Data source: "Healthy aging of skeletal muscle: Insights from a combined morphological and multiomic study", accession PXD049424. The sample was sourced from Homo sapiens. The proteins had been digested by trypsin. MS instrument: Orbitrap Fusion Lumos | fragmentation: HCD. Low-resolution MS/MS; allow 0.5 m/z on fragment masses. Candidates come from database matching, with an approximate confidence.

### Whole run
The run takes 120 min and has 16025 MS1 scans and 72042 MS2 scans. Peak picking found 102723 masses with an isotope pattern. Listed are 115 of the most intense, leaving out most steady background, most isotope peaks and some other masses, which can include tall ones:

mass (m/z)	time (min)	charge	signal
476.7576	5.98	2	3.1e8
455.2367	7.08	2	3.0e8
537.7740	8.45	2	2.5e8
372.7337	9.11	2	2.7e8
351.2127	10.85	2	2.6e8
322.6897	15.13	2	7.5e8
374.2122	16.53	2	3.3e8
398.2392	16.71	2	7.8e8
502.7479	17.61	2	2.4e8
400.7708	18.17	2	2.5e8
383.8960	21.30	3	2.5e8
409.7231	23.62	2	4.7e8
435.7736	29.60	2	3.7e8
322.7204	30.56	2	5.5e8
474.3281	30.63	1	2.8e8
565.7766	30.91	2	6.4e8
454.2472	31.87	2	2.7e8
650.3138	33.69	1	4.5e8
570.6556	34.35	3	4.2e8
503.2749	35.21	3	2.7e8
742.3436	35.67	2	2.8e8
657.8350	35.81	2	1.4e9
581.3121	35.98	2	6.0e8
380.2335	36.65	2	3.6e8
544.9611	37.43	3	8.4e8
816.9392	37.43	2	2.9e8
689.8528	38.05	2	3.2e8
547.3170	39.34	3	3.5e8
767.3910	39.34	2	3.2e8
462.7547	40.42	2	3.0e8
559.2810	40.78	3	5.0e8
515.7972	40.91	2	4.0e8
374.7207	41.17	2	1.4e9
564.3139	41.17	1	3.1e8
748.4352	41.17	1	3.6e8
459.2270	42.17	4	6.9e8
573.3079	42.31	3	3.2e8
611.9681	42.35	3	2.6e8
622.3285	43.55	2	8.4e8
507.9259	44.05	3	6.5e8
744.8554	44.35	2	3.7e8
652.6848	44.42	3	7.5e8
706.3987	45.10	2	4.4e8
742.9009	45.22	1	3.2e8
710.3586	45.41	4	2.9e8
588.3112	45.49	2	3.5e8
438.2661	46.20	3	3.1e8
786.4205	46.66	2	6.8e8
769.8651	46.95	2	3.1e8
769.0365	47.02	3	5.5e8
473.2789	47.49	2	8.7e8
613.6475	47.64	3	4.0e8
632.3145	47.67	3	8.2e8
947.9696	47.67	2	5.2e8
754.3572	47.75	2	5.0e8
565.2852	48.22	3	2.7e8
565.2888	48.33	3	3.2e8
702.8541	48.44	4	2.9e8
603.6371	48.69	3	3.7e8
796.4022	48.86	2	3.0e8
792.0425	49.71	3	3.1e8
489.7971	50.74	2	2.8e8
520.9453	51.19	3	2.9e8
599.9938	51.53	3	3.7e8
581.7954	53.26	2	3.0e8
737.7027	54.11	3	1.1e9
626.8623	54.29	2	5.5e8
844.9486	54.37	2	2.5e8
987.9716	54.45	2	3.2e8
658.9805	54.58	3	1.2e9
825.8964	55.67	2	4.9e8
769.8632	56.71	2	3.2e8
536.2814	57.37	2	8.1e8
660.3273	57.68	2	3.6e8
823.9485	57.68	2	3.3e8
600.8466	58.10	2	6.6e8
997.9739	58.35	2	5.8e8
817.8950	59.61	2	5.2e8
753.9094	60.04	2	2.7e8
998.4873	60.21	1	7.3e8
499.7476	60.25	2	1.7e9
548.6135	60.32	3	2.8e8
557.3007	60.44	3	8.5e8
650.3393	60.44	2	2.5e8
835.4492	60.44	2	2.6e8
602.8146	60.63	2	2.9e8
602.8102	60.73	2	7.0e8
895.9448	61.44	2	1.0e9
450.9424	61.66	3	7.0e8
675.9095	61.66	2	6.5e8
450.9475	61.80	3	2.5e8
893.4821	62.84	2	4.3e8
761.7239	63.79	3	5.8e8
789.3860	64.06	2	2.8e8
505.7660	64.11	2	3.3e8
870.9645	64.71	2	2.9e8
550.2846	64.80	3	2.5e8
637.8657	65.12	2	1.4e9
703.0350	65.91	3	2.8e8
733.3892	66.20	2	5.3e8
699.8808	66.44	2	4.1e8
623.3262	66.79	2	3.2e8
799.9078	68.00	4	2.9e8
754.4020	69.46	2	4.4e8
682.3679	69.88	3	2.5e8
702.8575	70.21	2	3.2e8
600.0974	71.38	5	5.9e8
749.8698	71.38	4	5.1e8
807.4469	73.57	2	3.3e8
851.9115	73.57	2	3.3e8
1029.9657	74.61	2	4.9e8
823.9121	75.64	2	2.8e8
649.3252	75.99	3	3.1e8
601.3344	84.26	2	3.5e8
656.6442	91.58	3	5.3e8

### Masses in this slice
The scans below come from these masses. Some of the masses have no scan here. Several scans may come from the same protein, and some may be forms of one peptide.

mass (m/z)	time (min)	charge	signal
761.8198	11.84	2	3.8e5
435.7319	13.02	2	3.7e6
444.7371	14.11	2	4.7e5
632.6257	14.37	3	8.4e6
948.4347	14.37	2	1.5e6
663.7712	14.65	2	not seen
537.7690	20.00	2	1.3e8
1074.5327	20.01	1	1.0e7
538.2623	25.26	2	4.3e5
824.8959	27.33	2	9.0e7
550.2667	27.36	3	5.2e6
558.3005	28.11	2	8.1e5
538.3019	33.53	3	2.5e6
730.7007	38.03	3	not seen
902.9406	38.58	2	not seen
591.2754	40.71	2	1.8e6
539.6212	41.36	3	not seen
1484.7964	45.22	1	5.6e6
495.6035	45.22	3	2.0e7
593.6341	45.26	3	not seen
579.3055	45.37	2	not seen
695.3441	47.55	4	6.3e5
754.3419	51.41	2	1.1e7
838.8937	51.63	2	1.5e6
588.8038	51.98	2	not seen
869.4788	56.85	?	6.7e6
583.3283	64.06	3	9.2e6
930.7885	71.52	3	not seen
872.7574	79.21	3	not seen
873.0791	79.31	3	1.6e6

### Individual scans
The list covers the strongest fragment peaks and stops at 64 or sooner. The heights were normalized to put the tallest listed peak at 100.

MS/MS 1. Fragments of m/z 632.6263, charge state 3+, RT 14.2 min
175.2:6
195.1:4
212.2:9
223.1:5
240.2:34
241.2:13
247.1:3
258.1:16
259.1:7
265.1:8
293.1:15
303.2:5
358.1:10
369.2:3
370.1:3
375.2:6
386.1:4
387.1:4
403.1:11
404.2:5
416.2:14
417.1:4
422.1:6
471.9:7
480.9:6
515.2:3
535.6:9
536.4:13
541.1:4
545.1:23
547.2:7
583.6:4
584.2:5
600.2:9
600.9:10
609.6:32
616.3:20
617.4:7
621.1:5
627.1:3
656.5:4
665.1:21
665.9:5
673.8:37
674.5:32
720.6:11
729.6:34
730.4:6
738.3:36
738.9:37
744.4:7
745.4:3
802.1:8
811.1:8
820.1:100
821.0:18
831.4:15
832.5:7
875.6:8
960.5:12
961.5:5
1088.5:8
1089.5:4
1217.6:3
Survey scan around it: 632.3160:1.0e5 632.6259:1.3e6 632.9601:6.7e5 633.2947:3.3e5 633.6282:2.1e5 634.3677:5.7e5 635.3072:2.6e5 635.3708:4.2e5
Rank 1: EQYEEEQESKAELQR, 99%
Assignments: 175.2 y1; 240.2 b2-H2O; 258.1 b2; 303.2 y2; 403.1 b3-H2O; 416.2 y3; 417.1 y3 isotope; 480.9 y8++; 545.1 y9++ or y4; 600.2 y10-H2O++; 609.6 y10++; 616.3 y5; 617.4 y5 isotope; 665.1 y11-H2O++; 673.8 y11++; 729.6 y12-H2O++; 738.3 y12++; 744.4 y6; 745.4 y6 isotope; 820.1 y13++; 831.4 y7; 832.5 y7 isotope; 960.5 y8; 961.5 y8 isotope; 1088.5 y9; 1089.5 y9 isotope; 1217.6 y10

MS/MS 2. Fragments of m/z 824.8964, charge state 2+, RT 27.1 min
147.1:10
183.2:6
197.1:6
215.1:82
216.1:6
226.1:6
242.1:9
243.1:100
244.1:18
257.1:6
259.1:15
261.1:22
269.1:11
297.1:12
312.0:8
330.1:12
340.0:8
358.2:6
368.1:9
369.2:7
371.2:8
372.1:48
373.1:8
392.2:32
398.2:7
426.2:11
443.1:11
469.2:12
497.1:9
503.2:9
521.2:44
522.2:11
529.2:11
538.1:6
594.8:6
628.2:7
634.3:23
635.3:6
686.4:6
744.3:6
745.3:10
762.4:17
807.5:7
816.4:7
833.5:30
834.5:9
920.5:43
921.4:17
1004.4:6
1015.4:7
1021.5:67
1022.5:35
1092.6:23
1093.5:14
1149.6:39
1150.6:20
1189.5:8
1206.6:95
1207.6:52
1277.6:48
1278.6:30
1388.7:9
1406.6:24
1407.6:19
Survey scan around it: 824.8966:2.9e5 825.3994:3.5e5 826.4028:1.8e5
Rank 1: LEEAGGATSAQIEMNK, 99%
Assignments: 147.1 y1; 215.1 a2; 226.1 b2-NH3; 243.1 b2; 261.1 y2; 372.1 b3; 373.1 b3 isotope; 392.2 y3; 426.2 b4-NH3; 443.1 b4; 503.2 y4-H2O; 521.2 y4; 522.2 y4 isotope; 529.2 a6; 594.8 y12-H2O++; 628.2 b7; 634.3 y5; 635.3 y5 isotope; 744.3 y6-H2O; 745.3 y6-NH3; 762.4 y6; 833.5 y7; 834.5 y7 isotope; 920.5 y8; 921.4 y8 isotope; 1004.4 y9-NH3; 1015.4 b11; 1021.5 y9; 1022.5 y9 isotope; 1092.6 y10; 1093.5 y10 isotope; 1149.6 y11; 1150.6 y11 isotope; 1189.5 y12-NH3; 1206.6 y12; 1207.6 y12 isotope; 1277.6 y13; 1278.6 y13 isotope; 1388.7 b14; 1406.6 y14; 1407.6 y14 isotope

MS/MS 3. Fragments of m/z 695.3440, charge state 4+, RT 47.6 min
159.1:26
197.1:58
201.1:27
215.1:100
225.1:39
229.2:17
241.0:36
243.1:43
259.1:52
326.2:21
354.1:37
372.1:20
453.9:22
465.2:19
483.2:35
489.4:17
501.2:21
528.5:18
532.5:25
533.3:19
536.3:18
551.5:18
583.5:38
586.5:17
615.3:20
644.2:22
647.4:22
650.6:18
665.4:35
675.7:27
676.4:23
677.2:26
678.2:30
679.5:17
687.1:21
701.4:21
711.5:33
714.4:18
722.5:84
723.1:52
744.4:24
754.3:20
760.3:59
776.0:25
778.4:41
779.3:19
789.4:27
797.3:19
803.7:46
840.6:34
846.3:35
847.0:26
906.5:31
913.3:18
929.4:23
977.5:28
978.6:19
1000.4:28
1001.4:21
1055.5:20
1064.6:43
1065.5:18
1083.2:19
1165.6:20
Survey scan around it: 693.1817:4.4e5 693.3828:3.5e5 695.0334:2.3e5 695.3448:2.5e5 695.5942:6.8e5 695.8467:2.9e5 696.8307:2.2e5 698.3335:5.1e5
Rank 1: ELEEISERLEEAGGATSAQIEM[Oxidation]NKK, 99%
Assignments: 215.1 a2; 225.1 b2-H2O; 243.1 b2; 354.1 b3-H2O; 372.1 b3; 453.9 y7++; 483.2 b4-H2O; 489.4 y8++; 501.2 b4; 536.3 y4; 583.5 y10++; 615.3 b10++; 647.4 y12++; 650.6 y18+++; 665.4 y5; 679.5 b11++; 701.4 b6; 711.5 y14++; 722.5 y20+++; 760.3 y21+++; 776.0 y15++; 778.4 y6; 779.3 y6 isotope; 840.6 y16++; 846.3 y23+++; 906.5 y7; 977.5 y8; 978.6 y8 isotope; 1064.6 y9; 1065.5 y9 isotope; 1083.2 y20++; 1165.6 y10

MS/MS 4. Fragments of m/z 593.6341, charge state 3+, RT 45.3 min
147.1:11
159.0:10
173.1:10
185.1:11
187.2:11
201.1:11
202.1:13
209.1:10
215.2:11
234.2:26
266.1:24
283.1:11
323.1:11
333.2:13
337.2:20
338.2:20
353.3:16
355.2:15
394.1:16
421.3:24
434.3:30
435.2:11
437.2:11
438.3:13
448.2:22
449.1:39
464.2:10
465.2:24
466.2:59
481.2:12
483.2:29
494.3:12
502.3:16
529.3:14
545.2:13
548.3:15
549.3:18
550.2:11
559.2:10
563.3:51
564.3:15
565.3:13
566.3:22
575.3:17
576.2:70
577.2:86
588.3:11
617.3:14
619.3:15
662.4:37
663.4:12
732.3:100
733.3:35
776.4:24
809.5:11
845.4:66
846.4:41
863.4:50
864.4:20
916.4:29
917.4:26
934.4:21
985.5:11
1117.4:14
Rank 1: KMEIDDLASNVETVSK, 99%
Assignments: 147.1 y1; 234.2 y2; 333.2 y3; 434.3 y4; 435.2 y4 isotope; 502.3 b4 or b9++; 559.2 b10++; 563.3 y5; 564.3 y5 isotope; 617.3 b5; 662.4 y6; 663.4 y6 isotope; 732.3 b6; 733.3 b6 isotope; 776.4 y7; 845.4 b7; 846.4 b7 isotope; 863.4 y8; 864.4 y8 isotope; 916.4 b8; 934.4 y9; 985.5 b9-H2O; 1117.4 b10

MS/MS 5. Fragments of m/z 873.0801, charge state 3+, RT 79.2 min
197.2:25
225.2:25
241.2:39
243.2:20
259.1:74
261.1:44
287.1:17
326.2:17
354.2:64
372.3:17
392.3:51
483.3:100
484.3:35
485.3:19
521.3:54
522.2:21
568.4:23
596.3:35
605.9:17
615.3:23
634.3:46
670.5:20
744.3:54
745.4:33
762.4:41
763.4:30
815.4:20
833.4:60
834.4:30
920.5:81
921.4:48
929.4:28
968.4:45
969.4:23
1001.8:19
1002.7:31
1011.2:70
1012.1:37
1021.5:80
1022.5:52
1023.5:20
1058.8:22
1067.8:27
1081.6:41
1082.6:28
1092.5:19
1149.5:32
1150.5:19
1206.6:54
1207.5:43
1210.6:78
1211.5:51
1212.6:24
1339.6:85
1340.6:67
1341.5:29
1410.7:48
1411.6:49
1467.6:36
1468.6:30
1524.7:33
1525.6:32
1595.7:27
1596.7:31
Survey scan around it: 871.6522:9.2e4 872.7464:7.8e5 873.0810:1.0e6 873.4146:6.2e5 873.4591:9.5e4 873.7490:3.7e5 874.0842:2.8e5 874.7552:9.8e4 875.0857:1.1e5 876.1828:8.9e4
Rank 1: unassigned

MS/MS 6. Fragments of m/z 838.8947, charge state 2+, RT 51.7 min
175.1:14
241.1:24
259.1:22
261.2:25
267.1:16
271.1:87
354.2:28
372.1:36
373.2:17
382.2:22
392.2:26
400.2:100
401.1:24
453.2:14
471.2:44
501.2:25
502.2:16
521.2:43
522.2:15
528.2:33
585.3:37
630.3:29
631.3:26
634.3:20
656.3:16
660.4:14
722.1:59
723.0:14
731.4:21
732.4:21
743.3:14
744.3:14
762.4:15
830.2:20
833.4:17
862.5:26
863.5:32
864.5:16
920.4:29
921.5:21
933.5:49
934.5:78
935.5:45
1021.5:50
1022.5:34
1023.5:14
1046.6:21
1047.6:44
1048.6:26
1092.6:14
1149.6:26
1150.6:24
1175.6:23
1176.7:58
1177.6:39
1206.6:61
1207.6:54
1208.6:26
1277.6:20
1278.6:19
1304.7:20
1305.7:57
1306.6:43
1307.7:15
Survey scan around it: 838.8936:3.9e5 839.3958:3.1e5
Relative to scan 2, the neutral mass is about 28.00 Da heavier. Recurring here: scan 2's y6, y7, y8, y9, y10, y11, y12 and y13. Shifted by that mass: scan 2's b2 to 271.1, b3 to 400.2, b4 to 471.2, b7 to 656.3.
Rank 1: [Formyl]-LEEAGGATSAQIEMNK, 85%
Assignments: 261.2 y2; 271.1 b2; 372.1 a3; 382.2 b3-H2O; 392.2 y3; 400.2 b3; 401.1 b3 isotope; 453.2 b4-H2O; 471.2 b4; 521.2 y4; 522.2 y4 isotope; 528.2 b5; 585.3 b6; 634.3 y5; 656.3 b7; 744.3 y6-H2O; 762.4 y6; 830.2 prec-H2O++; 833.4 y7; 920.4 y8; 921.5 y8 isotope; 1021.5 y9; 1022.5 y9 isotope; 1092.6 y10; 1149.6 y11; 1206.6 y12; 1207.6 y12 isotope; 1277.6 y13; 1278.6 y13 isotope

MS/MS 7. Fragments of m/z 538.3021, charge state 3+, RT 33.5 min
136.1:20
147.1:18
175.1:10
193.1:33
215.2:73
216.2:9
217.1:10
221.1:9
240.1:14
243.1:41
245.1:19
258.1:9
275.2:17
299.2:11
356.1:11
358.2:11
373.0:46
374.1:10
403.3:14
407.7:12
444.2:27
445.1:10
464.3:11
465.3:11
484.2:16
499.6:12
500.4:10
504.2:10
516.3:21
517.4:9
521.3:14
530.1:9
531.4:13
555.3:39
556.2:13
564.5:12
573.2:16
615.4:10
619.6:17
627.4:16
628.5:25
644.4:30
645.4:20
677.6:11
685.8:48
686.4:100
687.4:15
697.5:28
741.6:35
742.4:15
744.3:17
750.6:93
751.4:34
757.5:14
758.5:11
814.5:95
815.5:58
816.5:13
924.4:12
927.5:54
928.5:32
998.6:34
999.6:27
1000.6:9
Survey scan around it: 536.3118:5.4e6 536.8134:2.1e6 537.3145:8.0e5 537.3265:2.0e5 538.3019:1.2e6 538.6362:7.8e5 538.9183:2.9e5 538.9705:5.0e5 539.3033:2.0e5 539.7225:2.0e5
Rank 1: IEDEQALGIQLQKK, 99%
Assignments: 147.1 y1; 215.2 a2; 243.1 b2; 258.1 y2-NH3; 275.2 y2; 358.2 b3; 403.3 y3; 407.7 y7++; 464.3 y8++; 516.3 y4; 517.4 y4 isotope; 615.4 b5; 628.5 y11++; 644.4 y5; 685.8 y12++; 750.6 y13++; 757.5 y6; 814.5 y7; 815.5 y7 isotope; 927.5 y8; 928.5 y8 isotope; 998.6 y9; 999.6 y9 isotope

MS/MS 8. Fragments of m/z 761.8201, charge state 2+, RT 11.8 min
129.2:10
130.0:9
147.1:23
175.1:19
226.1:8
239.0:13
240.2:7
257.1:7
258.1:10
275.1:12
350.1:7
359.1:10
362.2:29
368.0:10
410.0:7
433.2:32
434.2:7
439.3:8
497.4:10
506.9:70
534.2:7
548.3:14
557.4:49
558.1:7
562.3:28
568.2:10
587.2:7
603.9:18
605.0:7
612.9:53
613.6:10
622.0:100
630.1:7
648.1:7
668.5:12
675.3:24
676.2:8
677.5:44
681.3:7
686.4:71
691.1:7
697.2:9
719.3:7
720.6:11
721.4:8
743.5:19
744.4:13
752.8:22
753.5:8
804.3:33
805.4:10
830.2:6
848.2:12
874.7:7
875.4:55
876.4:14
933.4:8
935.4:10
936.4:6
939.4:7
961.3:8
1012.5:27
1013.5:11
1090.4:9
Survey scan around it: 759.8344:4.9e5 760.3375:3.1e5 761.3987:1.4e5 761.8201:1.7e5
Rank 1: C[Trioxidation]EETHAELEASQK, 90%
Assignments: 147.1 y1; 257.1 y2-H2O; 258.1 y2-NH3; 275.1 y2; 362.2 y3; 410.0 b3; 433.2 y4; 434.2 y4 isotope; 506.9 y9++; 557.4 y10++; 562.3 y5; 612.9 y11-H2O++; 622.0 y11++; 630.1 b5-H2O; 648.1 b5; 675.3 y6; 676.2 y6 isotope; 677.5 y12-H2O++; 686.4 y12++; 719.3 b6; 752.8 prec-H2O++; 804.3 y7; 805.4 y7 isotope; 830.2 b7-H2O; 848.2 b7; 875.4 y8; 876.4 y8 isotope; 933.4 a8; 961.3 b8; 1012.5 y9; 1013.5 y9 isotope; 1090.4 b9

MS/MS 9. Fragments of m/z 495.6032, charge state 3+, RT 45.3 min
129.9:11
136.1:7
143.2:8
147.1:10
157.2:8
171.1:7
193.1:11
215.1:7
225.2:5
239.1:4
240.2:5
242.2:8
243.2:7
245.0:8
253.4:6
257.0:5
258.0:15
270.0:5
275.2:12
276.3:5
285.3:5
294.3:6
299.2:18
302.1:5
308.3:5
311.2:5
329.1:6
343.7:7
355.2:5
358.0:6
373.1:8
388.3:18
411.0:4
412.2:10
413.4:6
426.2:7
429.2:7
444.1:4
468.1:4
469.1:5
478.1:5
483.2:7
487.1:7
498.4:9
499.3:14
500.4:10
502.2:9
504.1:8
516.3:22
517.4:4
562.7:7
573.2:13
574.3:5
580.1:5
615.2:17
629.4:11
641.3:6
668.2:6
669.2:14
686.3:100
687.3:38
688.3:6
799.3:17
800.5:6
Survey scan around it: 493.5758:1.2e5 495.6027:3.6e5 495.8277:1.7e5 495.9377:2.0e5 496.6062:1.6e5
Relative to scan 7, the neutral mass is about 128.10 Da lighter. Shared peaks include that scan's b5 and y1. Moved by the same mass: scan 7's y3 to 275.2 (y2 here), y4 to 388.3 (y3 here), y5 to 516.3 (y4 here), y6 to 629.4 (y5 here).
Rank 1: IEDEQALGIQLQK, 99%
Assignments: 147.1 y1; 215.1 a2; 275.2 y2; 388.3 y3; 487.1 b4; 516.3 y4; 517.4 y4 isotope; 615.2 b5; 629.4 y5; 799.3 b7; 800.5 b7 isotope

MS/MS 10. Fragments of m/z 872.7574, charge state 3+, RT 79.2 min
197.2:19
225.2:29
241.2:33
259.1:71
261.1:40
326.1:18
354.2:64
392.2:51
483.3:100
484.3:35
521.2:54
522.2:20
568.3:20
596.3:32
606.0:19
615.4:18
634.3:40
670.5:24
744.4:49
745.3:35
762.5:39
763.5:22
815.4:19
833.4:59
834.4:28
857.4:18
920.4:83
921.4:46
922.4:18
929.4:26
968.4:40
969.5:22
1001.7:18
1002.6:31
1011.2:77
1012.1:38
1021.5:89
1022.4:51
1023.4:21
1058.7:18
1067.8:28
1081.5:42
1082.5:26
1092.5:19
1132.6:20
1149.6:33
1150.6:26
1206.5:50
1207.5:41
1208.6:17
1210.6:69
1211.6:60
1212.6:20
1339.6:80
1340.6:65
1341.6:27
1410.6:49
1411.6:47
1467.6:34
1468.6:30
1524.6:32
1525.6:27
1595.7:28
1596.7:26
Compared with scan 2, the neutral mass is about 967.47 Da heavier. Recurring here: scan 2's y5, y6, y7, y8, y9, y10, y11 and y12. Shifted by that mass: scan 2's b2 to 1210.6 (b10 here), b3 to 1339.6 (b11 here), b4 to 1410.6 (b12 here), b7 to 1595.7 (b15 here).
Rank 1: ELEEISERLE[Dehydrated]EAGGATSAQIEMNK, 50% or ELEEISERLEE[Dehydrated]AGGATSAQIEMNK, 10% or ELE[Dehydrated]EISERLEEAGGATSAQIEMNK, 5% or E[Dehydrated]LEEISERLEEAGGATSAQIEMNK, 5%
The fragments leave the site open.
Assignments, taking the likeliest candidate: 225.2 b2-H2O; 261.1 y2; 354.2 b3-H2O; 392.2 y3; 521.2 y4; 522.2 y4 isotope; 596.3 b5-H2O or y17+++; 606.0 b10++; 634.3 y5; 670.5 b11++; 762.5 y6; 763.5 y6 isotope; 815.4 y7-H2O; 833.4 y7; 834.4 y7 isotope; 920.4 y8; 921.4 y8 isotope; 968.4 b8-H2O; 1001.7 y19++; 1021.5 y9; 1022.4 y9 isotope; 1058.7 y20++; 1081.5 b9-H2O; 1092.5 y10; 1132.6 y11-NH3; 1149.6 y11; 1150.6 y11 isotope; 1206.5 y12; 1207.5 y12 isotope; 1210.6 b10; 1211.6 b10 isotope; 1339.6 b11; 1340.6 b11 isotope; 1410.6 b12; 1411.6 b12 isotope; 1467.6 b13; 1468.6 b13 isotope; 1524.6 b14; 1525.6 b14 isotope; 1595.7 b15; 1596.7 b15 isotope

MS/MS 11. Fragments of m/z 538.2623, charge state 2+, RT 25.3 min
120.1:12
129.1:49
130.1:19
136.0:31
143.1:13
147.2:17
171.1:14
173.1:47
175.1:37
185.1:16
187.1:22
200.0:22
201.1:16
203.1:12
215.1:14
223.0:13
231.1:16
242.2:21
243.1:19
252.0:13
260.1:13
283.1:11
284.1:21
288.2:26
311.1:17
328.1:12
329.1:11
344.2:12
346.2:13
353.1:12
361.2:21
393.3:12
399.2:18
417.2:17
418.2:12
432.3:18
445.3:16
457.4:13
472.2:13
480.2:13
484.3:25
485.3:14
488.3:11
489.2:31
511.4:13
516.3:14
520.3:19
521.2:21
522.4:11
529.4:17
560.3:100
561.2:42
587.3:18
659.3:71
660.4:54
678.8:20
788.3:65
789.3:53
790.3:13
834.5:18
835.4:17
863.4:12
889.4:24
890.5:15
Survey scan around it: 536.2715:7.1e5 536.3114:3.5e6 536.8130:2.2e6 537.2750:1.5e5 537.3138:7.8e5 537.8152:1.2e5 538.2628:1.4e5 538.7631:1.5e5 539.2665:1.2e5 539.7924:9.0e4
Rank 1: AN[Deamidated]TEVAQWR, 99%
Assignments: 175.1 y1; 187.1 b2; 260.1 a3; 288.2 b3; 344.2 y2-NH3; 361.2 y2; 399.2 b4-H2O; 417.2 b4; 445.3 y7++; 472.2 y3-NH3; 489.2 y3; 516.3 b5; 529.4 prec-H2O++; 560.3 y4; 561.2 y4 isotope; 587.3 b6; 659.3 y5; 788.3 y6; 889.4 y7; 890.5 y7 isotope

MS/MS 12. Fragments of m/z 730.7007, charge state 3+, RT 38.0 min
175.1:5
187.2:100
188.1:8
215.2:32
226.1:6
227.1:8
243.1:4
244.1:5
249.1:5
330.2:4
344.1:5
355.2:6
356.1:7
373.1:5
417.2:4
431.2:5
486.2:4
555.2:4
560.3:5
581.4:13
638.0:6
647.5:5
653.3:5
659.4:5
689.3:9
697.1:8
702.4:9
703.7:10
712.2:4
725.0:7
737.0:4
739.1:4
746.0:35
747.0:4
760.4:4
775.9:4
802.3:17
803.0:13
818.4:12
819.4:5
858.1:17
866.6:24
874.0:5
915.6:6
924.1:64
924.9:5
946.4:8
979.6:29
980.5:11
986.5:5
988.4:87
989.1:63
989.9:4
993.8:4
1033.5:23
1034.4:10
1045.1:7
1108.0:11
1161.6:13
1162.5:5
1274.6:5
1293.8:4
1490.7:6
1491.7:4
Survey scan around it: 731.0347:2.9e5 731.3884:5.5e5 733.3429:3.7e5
Rank 1: TLEDQLSELKSKEEEQQR, 99%
Assignments: 175.1 y1; 187.2 a2; 215.2 b2; 344.1 b3; 560.3 y4; 581.4 y9++; 638.0 y10++; 689.3 y5; 702.4 y11++; 737.0 y12-H2O++; 746.0 y12++; 802.3 y13++; 818.4 y6; 819.4 y6 isotope; 866.6 y14++; 924.1 y15++; 946.4 y7; 979.6 y16-H2O++; 988.4 y16++; 1033.5 y8; 1034.4 y8 isotope; 1045.1 y17++; 1161.6 y9; 1162.5 y9 isotope; 1274.6 y10; 1490.7 y12; 1491.7 y12 isotope

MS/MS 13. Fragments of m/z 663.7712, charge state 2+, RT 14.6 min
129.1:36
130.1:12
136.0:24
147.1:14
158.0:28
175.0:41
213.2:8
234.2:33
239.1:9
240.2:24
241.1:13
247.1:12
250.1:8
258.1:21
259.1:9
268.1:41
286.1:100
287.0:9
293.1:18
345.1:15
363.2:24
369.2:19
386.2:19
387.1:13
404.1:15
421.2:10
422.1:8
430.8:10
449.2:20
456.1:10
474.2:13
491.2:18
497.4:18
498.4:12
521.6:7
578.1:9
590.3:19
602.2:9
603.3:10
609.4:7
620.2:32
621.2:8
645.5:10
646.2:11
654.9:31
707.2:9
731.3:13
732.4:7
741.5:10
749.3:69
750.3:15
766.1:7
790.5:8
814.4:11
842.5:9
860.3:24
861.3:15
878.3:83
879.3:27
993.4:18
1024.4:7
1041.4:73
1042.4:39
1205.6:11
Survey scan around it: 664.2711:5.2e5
Rank 1: [Formyl]-EQYEEEQESK, 90%
Assignments: 129.1 y1-H2O; 136.0 imm(Y); 147.1 y1; 158.0 b1; 234.2 y2; 258.1 a2; 268.1 b2-H2O; 286.1 b2; 363.2 y3; 421.2 a3; 449.2 b3; 474.2 y4-NH3; 491.2 y4; 521.6 y8++; 578.1 b4; 602.2 y5-H2O; 603.3 y5-NH3; 620.2 y5; 621.2 y5 isotope; 654.9 prec-H2O++; 707.2 b5; 731.3 y6-H2O; 749.3 y6; 750.3 y6 isotope; 878.3 y7; 879.3 y7 isotope; 1024.4 y8-NH3; 1041.4 y8; 1042.4 y8 isotope

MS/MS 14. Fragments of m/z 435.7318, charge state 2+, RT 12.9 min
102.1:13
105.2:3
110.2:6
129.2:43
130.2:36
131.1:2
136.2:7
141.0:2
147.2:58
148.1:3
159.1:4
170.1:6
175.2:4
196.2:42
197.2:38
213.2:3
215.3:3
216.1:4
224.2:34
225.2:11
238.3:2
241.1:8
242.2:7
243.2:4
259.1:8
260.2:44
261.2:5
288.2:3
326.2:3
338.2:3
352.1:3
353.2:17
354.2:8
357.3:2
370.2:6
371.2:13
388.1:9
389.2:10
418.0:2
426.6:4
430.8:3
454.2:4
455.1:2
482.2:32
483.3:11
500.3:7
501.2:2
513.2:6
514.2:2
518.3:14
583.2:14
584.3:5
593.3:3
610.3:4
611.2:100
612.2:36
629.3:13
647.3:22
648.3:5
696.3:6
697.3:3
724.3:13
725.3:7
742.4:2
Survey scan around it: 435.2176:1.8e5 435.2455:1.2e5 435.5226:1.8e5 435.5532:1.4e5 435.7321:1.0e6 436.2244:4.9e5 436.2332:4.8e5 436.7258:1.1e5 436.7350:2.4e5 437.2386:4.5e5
Rank 1: QLEE[Dehydrated]EIK, 40% or QLE[Dehydrated]EEIK, 20% or QLEEE[Dehydrated]IK, 20%
The fragments leave the site open.
Assignments, taking the likeliest candidate: 147.2 y1; 224.2 b2-H2O; 260.2 y2; 353.2 b3-H2O; 371.2 b3 or y3-H2O; 389.2 y3; 454.2 a4; 482.2 b4; 500.3 y4; 501.2 y4 isotope; 583.2 a5; 593.3 b5-H2O; 611.2 b5; 612.2 b5 isotope; 629.3 y5; 724.3 b6; 742.4 y6

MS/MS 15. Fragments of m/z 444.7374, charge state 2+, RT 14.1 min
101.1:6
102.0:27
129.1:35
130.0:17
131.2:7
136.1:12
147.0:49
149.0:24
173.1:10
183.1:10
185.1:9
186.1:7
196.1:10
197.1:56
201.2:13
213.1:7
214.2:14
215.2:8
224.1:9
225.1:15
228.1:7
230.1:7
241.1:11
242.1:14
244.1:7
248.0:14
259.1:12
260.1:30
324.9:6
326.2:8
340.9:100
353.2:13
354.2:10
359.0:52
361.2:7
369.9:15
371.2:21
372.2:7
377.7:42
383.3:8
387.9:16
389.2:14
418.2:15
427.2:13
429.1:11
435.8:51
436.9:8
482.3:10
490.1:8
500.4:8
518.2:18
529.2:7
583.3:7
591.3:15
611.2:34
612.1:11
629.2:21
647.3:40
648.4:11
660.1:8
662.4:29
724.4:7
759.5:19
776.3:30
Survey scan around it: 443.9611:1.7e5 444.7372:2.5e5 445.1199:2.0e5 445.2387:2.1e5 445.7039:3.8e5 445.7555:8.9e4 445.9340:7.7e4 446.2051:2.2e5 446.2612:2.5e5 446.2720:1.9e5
Rank 1: QLEEEIK, 99%
Assignments: 101.1 a1; 129.1 y1-H2O; 147.0 y1; 214.2 a2; 224.1 b2-H2O; 225.1 b2-NH3; 242.1 b2; 260.1 y2; 353.2 b3-H2O; 371.2 b3 or y3-H2O; 389.2 y3; 435.8 prec-H2O++; 482.3 b4-H2O; 518.2 y4; 611.2 b5-H2O; 612.1 b5-H2O isotope; 629.2 b5; 647.3 y5; 648.4 y5 isotope; 724.4 b6-H2O

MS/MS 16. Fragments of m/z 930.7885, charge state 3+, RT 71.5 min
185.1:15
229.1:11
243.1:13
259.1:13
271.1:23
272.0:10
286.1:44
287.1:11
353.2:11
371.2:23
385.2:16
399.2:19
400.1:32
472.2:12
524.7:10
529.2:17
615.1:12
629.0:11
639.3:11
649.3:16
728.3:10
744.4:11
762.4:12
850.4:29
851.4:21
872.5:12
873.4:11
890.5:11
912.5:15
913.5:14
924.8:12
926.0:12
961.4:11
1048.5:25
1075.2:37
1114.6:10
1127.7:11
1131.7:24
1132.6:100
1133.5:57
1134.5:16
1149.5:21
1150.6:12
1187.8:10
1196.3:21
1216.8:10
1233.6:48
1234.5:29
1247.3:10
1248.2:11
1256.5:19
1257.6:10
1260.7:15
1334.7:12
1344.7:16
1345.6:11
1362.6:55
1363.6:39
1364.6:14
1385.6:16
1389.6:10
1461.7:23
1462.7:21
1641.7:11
Rank 1: [Formyl]-ELEEISERLEEAGGATSAQIEMNKK, 85%
Assignments: 243.1 a2; 271.1 b2; 371.2 y3-H2O; 400.1 b3; 529.2 b4; 629.0 b10++; 639.3 y12++; 649.3 y5; 744.4 y6-H2O; 762.4 y6; 890.5 y7; 924.8 prec-H2O+++; 961.4 y8; 1048.5 y9; 1075.2 y20++; 1131.7 y21++; 1132.6 y10-NH3; 1133.5 y10-NH3 isotope; 1149.5 y10; 1150.6 y10 isotope; 1196.3 y22++; 1256.5 b10; 1257.6 b10 isotope; 1260.7 y23++; 1334.7 y13; 1385.6 b11; 1641.7 b15

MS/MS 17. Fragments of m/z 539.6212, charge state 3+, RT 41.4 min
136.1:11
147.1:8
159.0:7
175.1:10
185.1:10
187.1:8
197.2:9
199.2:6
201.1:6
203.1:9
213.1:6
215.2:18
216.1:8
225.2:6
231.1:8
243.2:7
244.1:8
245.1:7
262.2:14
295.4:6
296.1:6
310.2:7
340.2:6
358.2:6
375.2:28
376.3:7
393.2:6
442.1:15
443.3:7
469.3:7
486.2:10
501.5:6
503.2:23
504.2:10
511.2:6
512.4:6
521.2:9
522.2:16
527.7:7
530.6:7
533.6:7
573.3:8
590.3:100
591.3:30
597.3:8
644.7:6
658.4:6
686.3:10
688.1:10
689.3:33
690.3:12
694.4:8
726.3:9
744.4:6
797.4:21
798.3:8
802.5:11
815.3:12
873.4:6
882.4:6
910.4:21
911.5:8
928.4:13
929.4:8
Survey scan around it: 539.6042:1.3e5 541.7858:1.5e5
Rank 1: Q[Deamidated]LDEKEALVSQLSR, 98%
Assignments: 175.1 y1; 215.2 a2; 225.2 b2-H2O; 243.2 b2; 262.2 y2; 340.2 b3-H2O; 375.2 y3; 376.3 y3 isotope; 486.2 y4-NH3; 503.2 y4; 573.3 y5-NH3; 590.3 y5; 591.3 y5 isotope; 597.3 b5-H2O; 688.1 y12++; 689.3 y6; 690.3 y6 isotope; 726.3 b6-H2O; 797.4 b7-H2O; 798.3 b7-H2O isotope; 802.5 y7; 815.3 b7; 873.4 y8; 910.4 b8-H2O; 911.5 b8-H2O isotope; 928.4 b8; 929.4 b8 isotope

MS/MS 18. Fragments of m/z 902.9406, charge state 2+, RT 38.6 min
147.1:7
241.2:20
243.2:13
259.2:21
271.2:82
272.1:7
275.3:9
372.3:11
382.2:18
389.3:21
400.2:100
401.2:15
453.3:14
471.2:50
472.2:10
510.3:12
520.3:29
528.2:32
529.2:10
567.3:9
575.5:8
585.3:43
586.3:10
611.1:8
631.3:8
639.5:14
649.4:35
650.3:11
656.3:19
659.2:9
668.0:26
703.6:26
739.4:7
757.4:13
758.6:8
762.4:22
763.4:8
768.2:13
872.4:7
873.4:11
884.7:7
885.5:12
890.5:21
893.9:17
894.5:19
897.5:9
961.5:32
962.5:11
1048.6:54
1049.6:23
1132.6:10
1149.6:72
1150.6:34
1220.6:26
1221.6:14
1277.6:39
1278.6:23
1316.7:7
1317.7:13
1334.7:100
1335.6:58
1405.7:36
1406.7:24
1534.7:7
Compared with scan 6, this peptide measures about 128.09 Da heavier. Shared peaks include that scan's b2, b3, b4, b5, b6 and b7. Moved by the same mass: scan 6's y2 to 389.3 (y3 here), y3 to 520.3 (y4 here), y4 to 649.4 (y5 here), y5 to 762.4 (y6 here), y6 to 890.5 (y7 here).
Rank 1: [Formyl]-LEEAGGATSAQIEMNKK, 90%
Assignments: 147.1 y1; 243.2 a2; 271.2 b2; 275.3 y2; 372.3 a3 or y3-NH3; 382.2 b3-H2O; 389.3 y3; 400.2 b3; 401.2 b3 isotope; 453.3 b4-H2O; 471.2 b4; 472.2 b4 isotope; 510.3 b5-H2O; 520.3 y4; 528.2 b5; 529.2 b5 isotope; 567.3 b6-H2O; 575.5 y10++; 585.3 b6; 586.3 b6 isotope; 611.1 y11++; 631.3 y5-H2O; 639.5 y12++; 649.4 y5; 650.3 y5 isotope; 656.3 b7; 668.0 y13++; 703.6 y14++; 739.4 b8-H2O; 757.4 b8; 758.6 b8 isotope; 762.4 y6; 763.4 y6 isotope; 768.2 y15++; 872.4 y7-H2O; 873.4 y7-NH3; 890.5 y7; 893.9 prec-H2O++; 897.5 b10-H2O; 961.5 y8; 962.5 y8 isotope; 1048.6 y9; 1049.6 y9 isotope; 1132.6 y10-NH3; 1149.6 y10; 1150.6 y10 isotope; 1220.6 y11; 1221.6 y11 isotope; 1277.6 y12; 1278.6 y12 isotope; 1316.7 y13-H2O; 1317.7 y13-NH3; 1334.7 y13; 1335.6 y13 isotope; 1405.7 y14; 1406.7 y14 isotope; 1534.7 y15

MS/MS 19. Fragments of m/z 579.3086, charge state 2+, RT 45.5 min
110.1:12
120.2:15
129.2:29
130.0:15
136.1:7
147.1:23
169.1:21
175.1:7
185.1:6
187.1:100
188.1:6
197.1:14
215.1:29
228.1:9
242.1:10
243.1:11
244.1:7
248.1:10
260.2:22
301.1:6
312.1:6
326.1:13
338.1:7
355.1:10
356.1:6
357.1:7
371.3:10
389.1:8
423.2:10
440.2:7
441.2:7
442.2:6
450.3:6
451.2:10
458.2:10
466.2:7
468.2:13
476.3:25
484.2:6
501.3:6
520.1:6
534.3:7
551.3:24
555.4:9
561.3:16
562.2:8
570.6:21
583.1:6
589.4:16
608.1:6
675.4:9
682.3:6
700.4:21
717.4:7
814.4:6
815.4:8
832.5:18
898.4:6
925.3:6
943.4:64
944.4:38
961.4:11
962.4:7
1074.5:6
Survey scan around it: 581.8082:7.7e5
Rank 1: TLE[Dehydrated]DQLSELK, 40% or TLE[Dehydrated]DQLSEIK, 40%
Mass alone cannot separate the I and L versions.
Assignments, taking the likeliest candidate: 129.2 y1-H2O; 147.1 y1; 187.1 a2; 197.1 b2-H2O; 215.1 b2; 242.1 y2-H2O; 243.1 y2-NH3; 260.2 y2; 326.1 b3; 371.3 y3-H2O; 389.1 y3; 423.2 b4-H2O; 441.2 b4; 458.2 y4-H2O; 476.3 y4; 551.3 b5-H2O; 570.6 prec-H2O++; 589.4 y5; 682.3 b6; 700.4 y6-NH3; 717.4 y6; 814.4 y7-H2O; 815.4 y7-NH3; 832.5 y7; 898.4 b8; 943.4 y8; 944.4 y8 isotope

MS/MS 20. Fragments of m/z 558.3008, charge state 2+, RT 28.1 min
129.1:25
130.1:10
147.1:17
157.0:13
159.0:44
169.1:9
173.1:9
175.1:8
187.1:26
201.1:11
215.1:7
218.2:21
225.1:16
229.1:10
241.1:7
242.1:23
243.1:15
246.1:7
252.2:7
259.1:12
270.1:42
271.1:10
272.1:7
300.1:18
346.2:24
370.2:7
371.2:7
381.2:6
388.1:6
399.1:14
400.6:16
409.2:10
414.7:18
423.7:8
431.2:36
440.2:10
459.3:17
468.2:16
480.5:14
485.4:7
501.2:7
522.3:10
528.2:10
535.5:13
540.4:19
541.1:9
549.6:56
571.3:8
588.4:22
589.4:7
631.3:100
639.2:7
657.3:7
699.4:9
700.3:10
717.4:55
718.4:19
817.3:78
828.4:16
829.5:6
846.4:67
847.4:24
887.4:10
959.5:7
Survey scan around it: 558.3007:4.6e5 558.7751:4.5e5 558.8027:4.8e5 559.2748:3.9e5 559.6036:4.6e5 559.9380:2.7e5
Rank 1: [Formyl]-QLEEEIKAK, 90%
Assignments: 129.1 a1 or y1-H2O; 147.1 y1; 157.0 b1; 201.1 y2-NH3; 218.2 y2; 242.1 a2; 252.2 b2-H2O; 270.1 b2; 346.2 y3; 381.2 b3-H2O; 399.1 b3; 459.3 y4; 480.5 y8++; 485.4 b8++; 528.2 b4; 549.6 prec-H2O++; 588.4 y5; 589.4 y5 isotope; 639.2 b5-H2O; 657.3 b5; 699.4 y6-H2O; 700.3 y6-NH3; 717.4 y6; 718.4 y6 isotope; 846.4 y7; 847.4 y7 isotope; 959.5 y8

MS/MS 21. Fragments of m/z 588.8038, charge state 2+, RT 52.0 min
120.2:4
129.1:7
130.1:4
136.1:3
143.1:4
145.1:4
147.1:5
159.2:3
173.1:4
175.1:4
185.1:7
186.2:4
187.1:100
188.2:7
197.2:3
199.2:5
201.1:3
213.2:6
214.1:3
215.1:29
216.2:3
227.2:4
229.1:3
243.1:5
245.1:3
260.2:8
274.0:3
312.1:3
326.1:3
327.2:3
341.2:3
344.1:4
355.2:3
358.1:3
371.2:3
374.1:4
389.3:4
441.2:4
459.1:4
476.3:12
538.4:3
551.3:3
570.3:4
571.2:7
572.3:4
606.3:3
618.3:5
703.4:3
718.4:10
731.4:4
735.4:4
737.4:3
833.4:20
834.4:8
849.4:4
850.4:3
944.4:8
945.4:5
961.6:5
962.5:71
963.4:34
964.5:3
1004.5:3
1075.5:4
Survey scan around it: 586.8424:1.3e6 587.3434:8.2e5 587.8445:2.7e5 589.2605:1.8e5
Rank 1: TLEDQ[Deamidated]LSELK, 50% or TLEDQ[Deamidated]LSEIK, 50%
Mass alone cannot separate the I and L versions.
Assignments, taking the likeliest candidate: 129.1 y1-H2O; 147.1 y1; 187.1 a2; 197.2 b2-H2O; 215.1 b2; 243.1 y2-NH3; 260.2 y2; 326.1 b3-H2O; 344.1 b3; 371.2 y3-H2O; 389.3 y3; 441.2 b4-H2O; 459.1 b4; 476.3 y4; 570.3 b5-H2O; 718.4 y6; 833.4 y7; 834.4 y7 isotope; 944.4 y8-H2O; 962.5 y8; 963.4 y8 isotope; 1075.5 y9

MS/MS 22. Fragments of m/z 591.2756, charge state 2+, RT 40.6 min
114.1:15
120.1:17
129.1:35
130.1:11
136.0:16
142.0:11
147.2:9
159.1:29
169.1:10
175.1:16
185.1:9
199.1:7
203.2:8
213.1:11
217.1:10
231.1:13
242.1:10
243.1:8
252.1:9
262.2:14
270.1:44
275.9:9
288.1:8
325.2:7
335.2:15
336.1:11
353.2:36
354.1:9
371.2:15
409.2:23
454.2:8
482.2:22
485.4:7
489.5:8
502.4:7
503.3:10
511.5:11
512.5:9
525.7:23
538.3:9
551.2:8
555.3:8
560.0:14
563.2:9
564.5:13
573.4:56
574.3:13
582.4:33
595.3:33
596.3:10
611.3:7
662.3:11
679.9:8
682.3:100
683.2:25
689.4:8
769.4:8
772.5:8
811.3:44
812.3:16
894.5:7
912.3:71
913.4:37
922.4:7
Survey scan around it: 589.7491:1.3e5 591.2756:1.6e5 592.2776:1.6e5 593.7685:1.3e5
Rank 1: [Formyl]-LQTESGEFSR, 85%
Assignments: 114.1 a1; 120.1 imm(F); 142.0 b1; 175.1 y1; 242.1 a2; 252.1 b2-H2O; 262.2 y2; 270.1 b2; 353.2 b3-H2O; 371.2 b3; 409.2 y3; 482.2 b4-H2O; 538.3 y4; 582.4 prec-H2O++; 595.3 y5; 596.3 y5 isotope; 682.3 y6; 683.2 y6 isotope; 811.3 y7; 812.3 y7 isotope; 894.5 y8-H2O; 912.3 y8; 913.4 y8 isotope

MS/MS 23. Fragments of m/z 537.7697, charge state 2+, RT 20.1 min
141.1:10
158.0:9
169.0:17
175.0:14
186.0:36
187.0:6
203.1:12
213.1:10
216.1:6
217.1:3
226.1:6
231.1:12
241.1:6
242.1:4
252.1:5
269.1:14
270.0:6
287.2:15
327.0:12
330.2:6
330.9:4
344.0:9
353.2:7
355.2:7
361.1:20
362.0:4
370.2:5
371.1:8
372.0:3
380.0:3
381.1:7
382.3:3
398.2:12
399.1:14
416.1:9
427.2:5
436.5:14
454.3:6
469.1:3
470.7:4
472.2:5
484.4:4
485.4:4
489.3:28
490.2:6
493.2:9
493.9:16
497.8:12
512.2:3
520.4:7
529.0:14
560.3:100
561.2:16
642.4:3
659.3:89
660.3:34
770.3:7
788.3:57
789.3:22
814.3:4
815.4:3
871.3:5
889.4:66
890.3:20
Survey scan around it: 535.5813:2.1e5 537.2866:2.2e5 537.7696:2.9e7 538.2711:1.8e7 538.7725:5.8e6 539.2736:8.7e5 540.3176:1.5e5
Relative to scan 11, this peptide measures about 0.99 Da lighter. The peaks in common include that scan's y1, y2, y3, y4, y5, y6 and y7.
Rank 1: ANTEVAQWR, 99%
Assignments: 158.0 a2 or y1-NH3; 169.0 b2-NH3; 175.0 y1; 186.0 b2; 269.1 b3-H2O; 287.2 b3; 330.2 y5++; 361.1 y2; 362.0 y2 isotope; 398.2 b4-H2O; 399.1 b4-NH3; 416.1 b4; 472.2 y3-NH3; 489.3 y3; 490.2 y3 isotope; 529.0 prec-H2O++; 560.3 y4; 561.2 y4 isotope; 659.3 y5; 660.3 y5 isotope; 770.3 y6-H2O; 788.3 y6; 789.3 y6 isotope; 871.3 y7-H2O; 889.4 y7; 890.3 y7 isotope

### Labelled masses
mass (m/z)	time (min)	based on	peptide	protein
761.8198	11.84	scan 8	C[Trioxidation]EETHAELEASQK	MYH2 (or a close relative)
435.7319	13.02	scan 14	QLEE[Dehydrated]EIK (site uncertain)	MYH2 (or a close relative)
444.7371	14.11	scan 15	QLEEEIK	MYH2 (or a close relative)
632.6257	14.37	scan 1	EQYEEEQESKAELQR	MYH2
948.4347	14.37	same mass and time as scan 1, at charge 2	EQYEEEQESKAELQR	MYH2
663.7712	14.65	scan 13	[Formyl]-EQYEEEQESK	MYH2
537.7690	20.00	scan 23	ANTEVAQWR	MYH2
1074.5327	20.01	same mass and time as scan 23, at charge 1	ANTEVAQWR	MYH2
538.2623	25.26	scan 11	AN[Deamidated]TEVAQWR	MYH2
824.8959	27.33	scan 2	LEEAGGATSAQIEMNK	MYH2 (or a close relative)
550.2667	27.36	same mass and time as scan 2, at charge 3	LEEAGGATSAQIEMNK	MYH2 (or a close relative)
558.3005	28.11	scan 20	[Formyl]-QLEEEIKAK	MYH2 (or a close relative)
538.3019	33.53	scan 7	IEDEQALGIQLQKK	MYH2
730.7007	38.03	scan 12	TLEDQLSELKSKEEEQQR	MYH2
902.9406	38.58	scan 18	[Formyl]-LEEAGGATSAQIEMNKK	MYH2 (or a close relative)
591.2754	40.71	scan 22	[Formyl]-LQTESGEFSR	MYH2
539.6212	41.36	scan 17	Q[Deamidated]LDEKEALVSQLSR	MYH2
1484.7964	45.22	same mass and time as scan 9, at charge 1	IEDEQALGIQLQK	MYH2
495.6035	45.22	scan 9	IEDEQALGIQLQK	MYH2
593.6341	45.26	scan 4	KMEIDDLASNVETVSK	MYH2
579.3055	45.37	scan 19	TLE[Dehydrated]DQLSELK (I or L uncertain)	MYH2 (or a close relative)
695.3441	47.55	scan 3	ELEEISERLEEAGGATSAQIEM[Oxidation]NKK	MYH2 (or a close relative)
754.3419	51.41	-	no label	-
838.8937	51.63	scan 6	[Formyl]-LEEAGGATSAQIEMNK	MYH2 (or a close relative)
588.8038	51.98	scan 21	TLEDQ[Deamidated]LSELK (I or L uncertain)	MYH2 (or a close relative)
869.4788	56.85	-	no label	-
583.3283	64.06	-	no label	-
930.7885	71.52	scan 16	[Formyl]-ELEEISERLEEAGGATSAQIEMNKK	MYH2 (or a close relative)
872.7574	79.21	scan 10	ELEEISERLE[Dehydrated]EAGGATSAQIEMNK (uncertain)	MYH2 (or a close relative), if the peptide is right
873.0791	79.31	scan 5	no label	-

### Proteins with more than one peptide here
- Scans 1, 2, 3, 4, 6, 7, 8, 9, 11, 12, 13, 14, 15, 16, 17, 18, 19, 20, 21, 22 and 23: 16 peptides of Myosin-2 (MYH2, Q9UKX2). These scans cover residues 1100-1113, 1148-1172, 1231-1246, 1257-1274, 1286-1309, 1324-1332, 1351-1365, 1370-1378 and 1466-1478 of its 1941 residues. 7 of the peptides could also come from a close relative. Scan 10 may belong here too.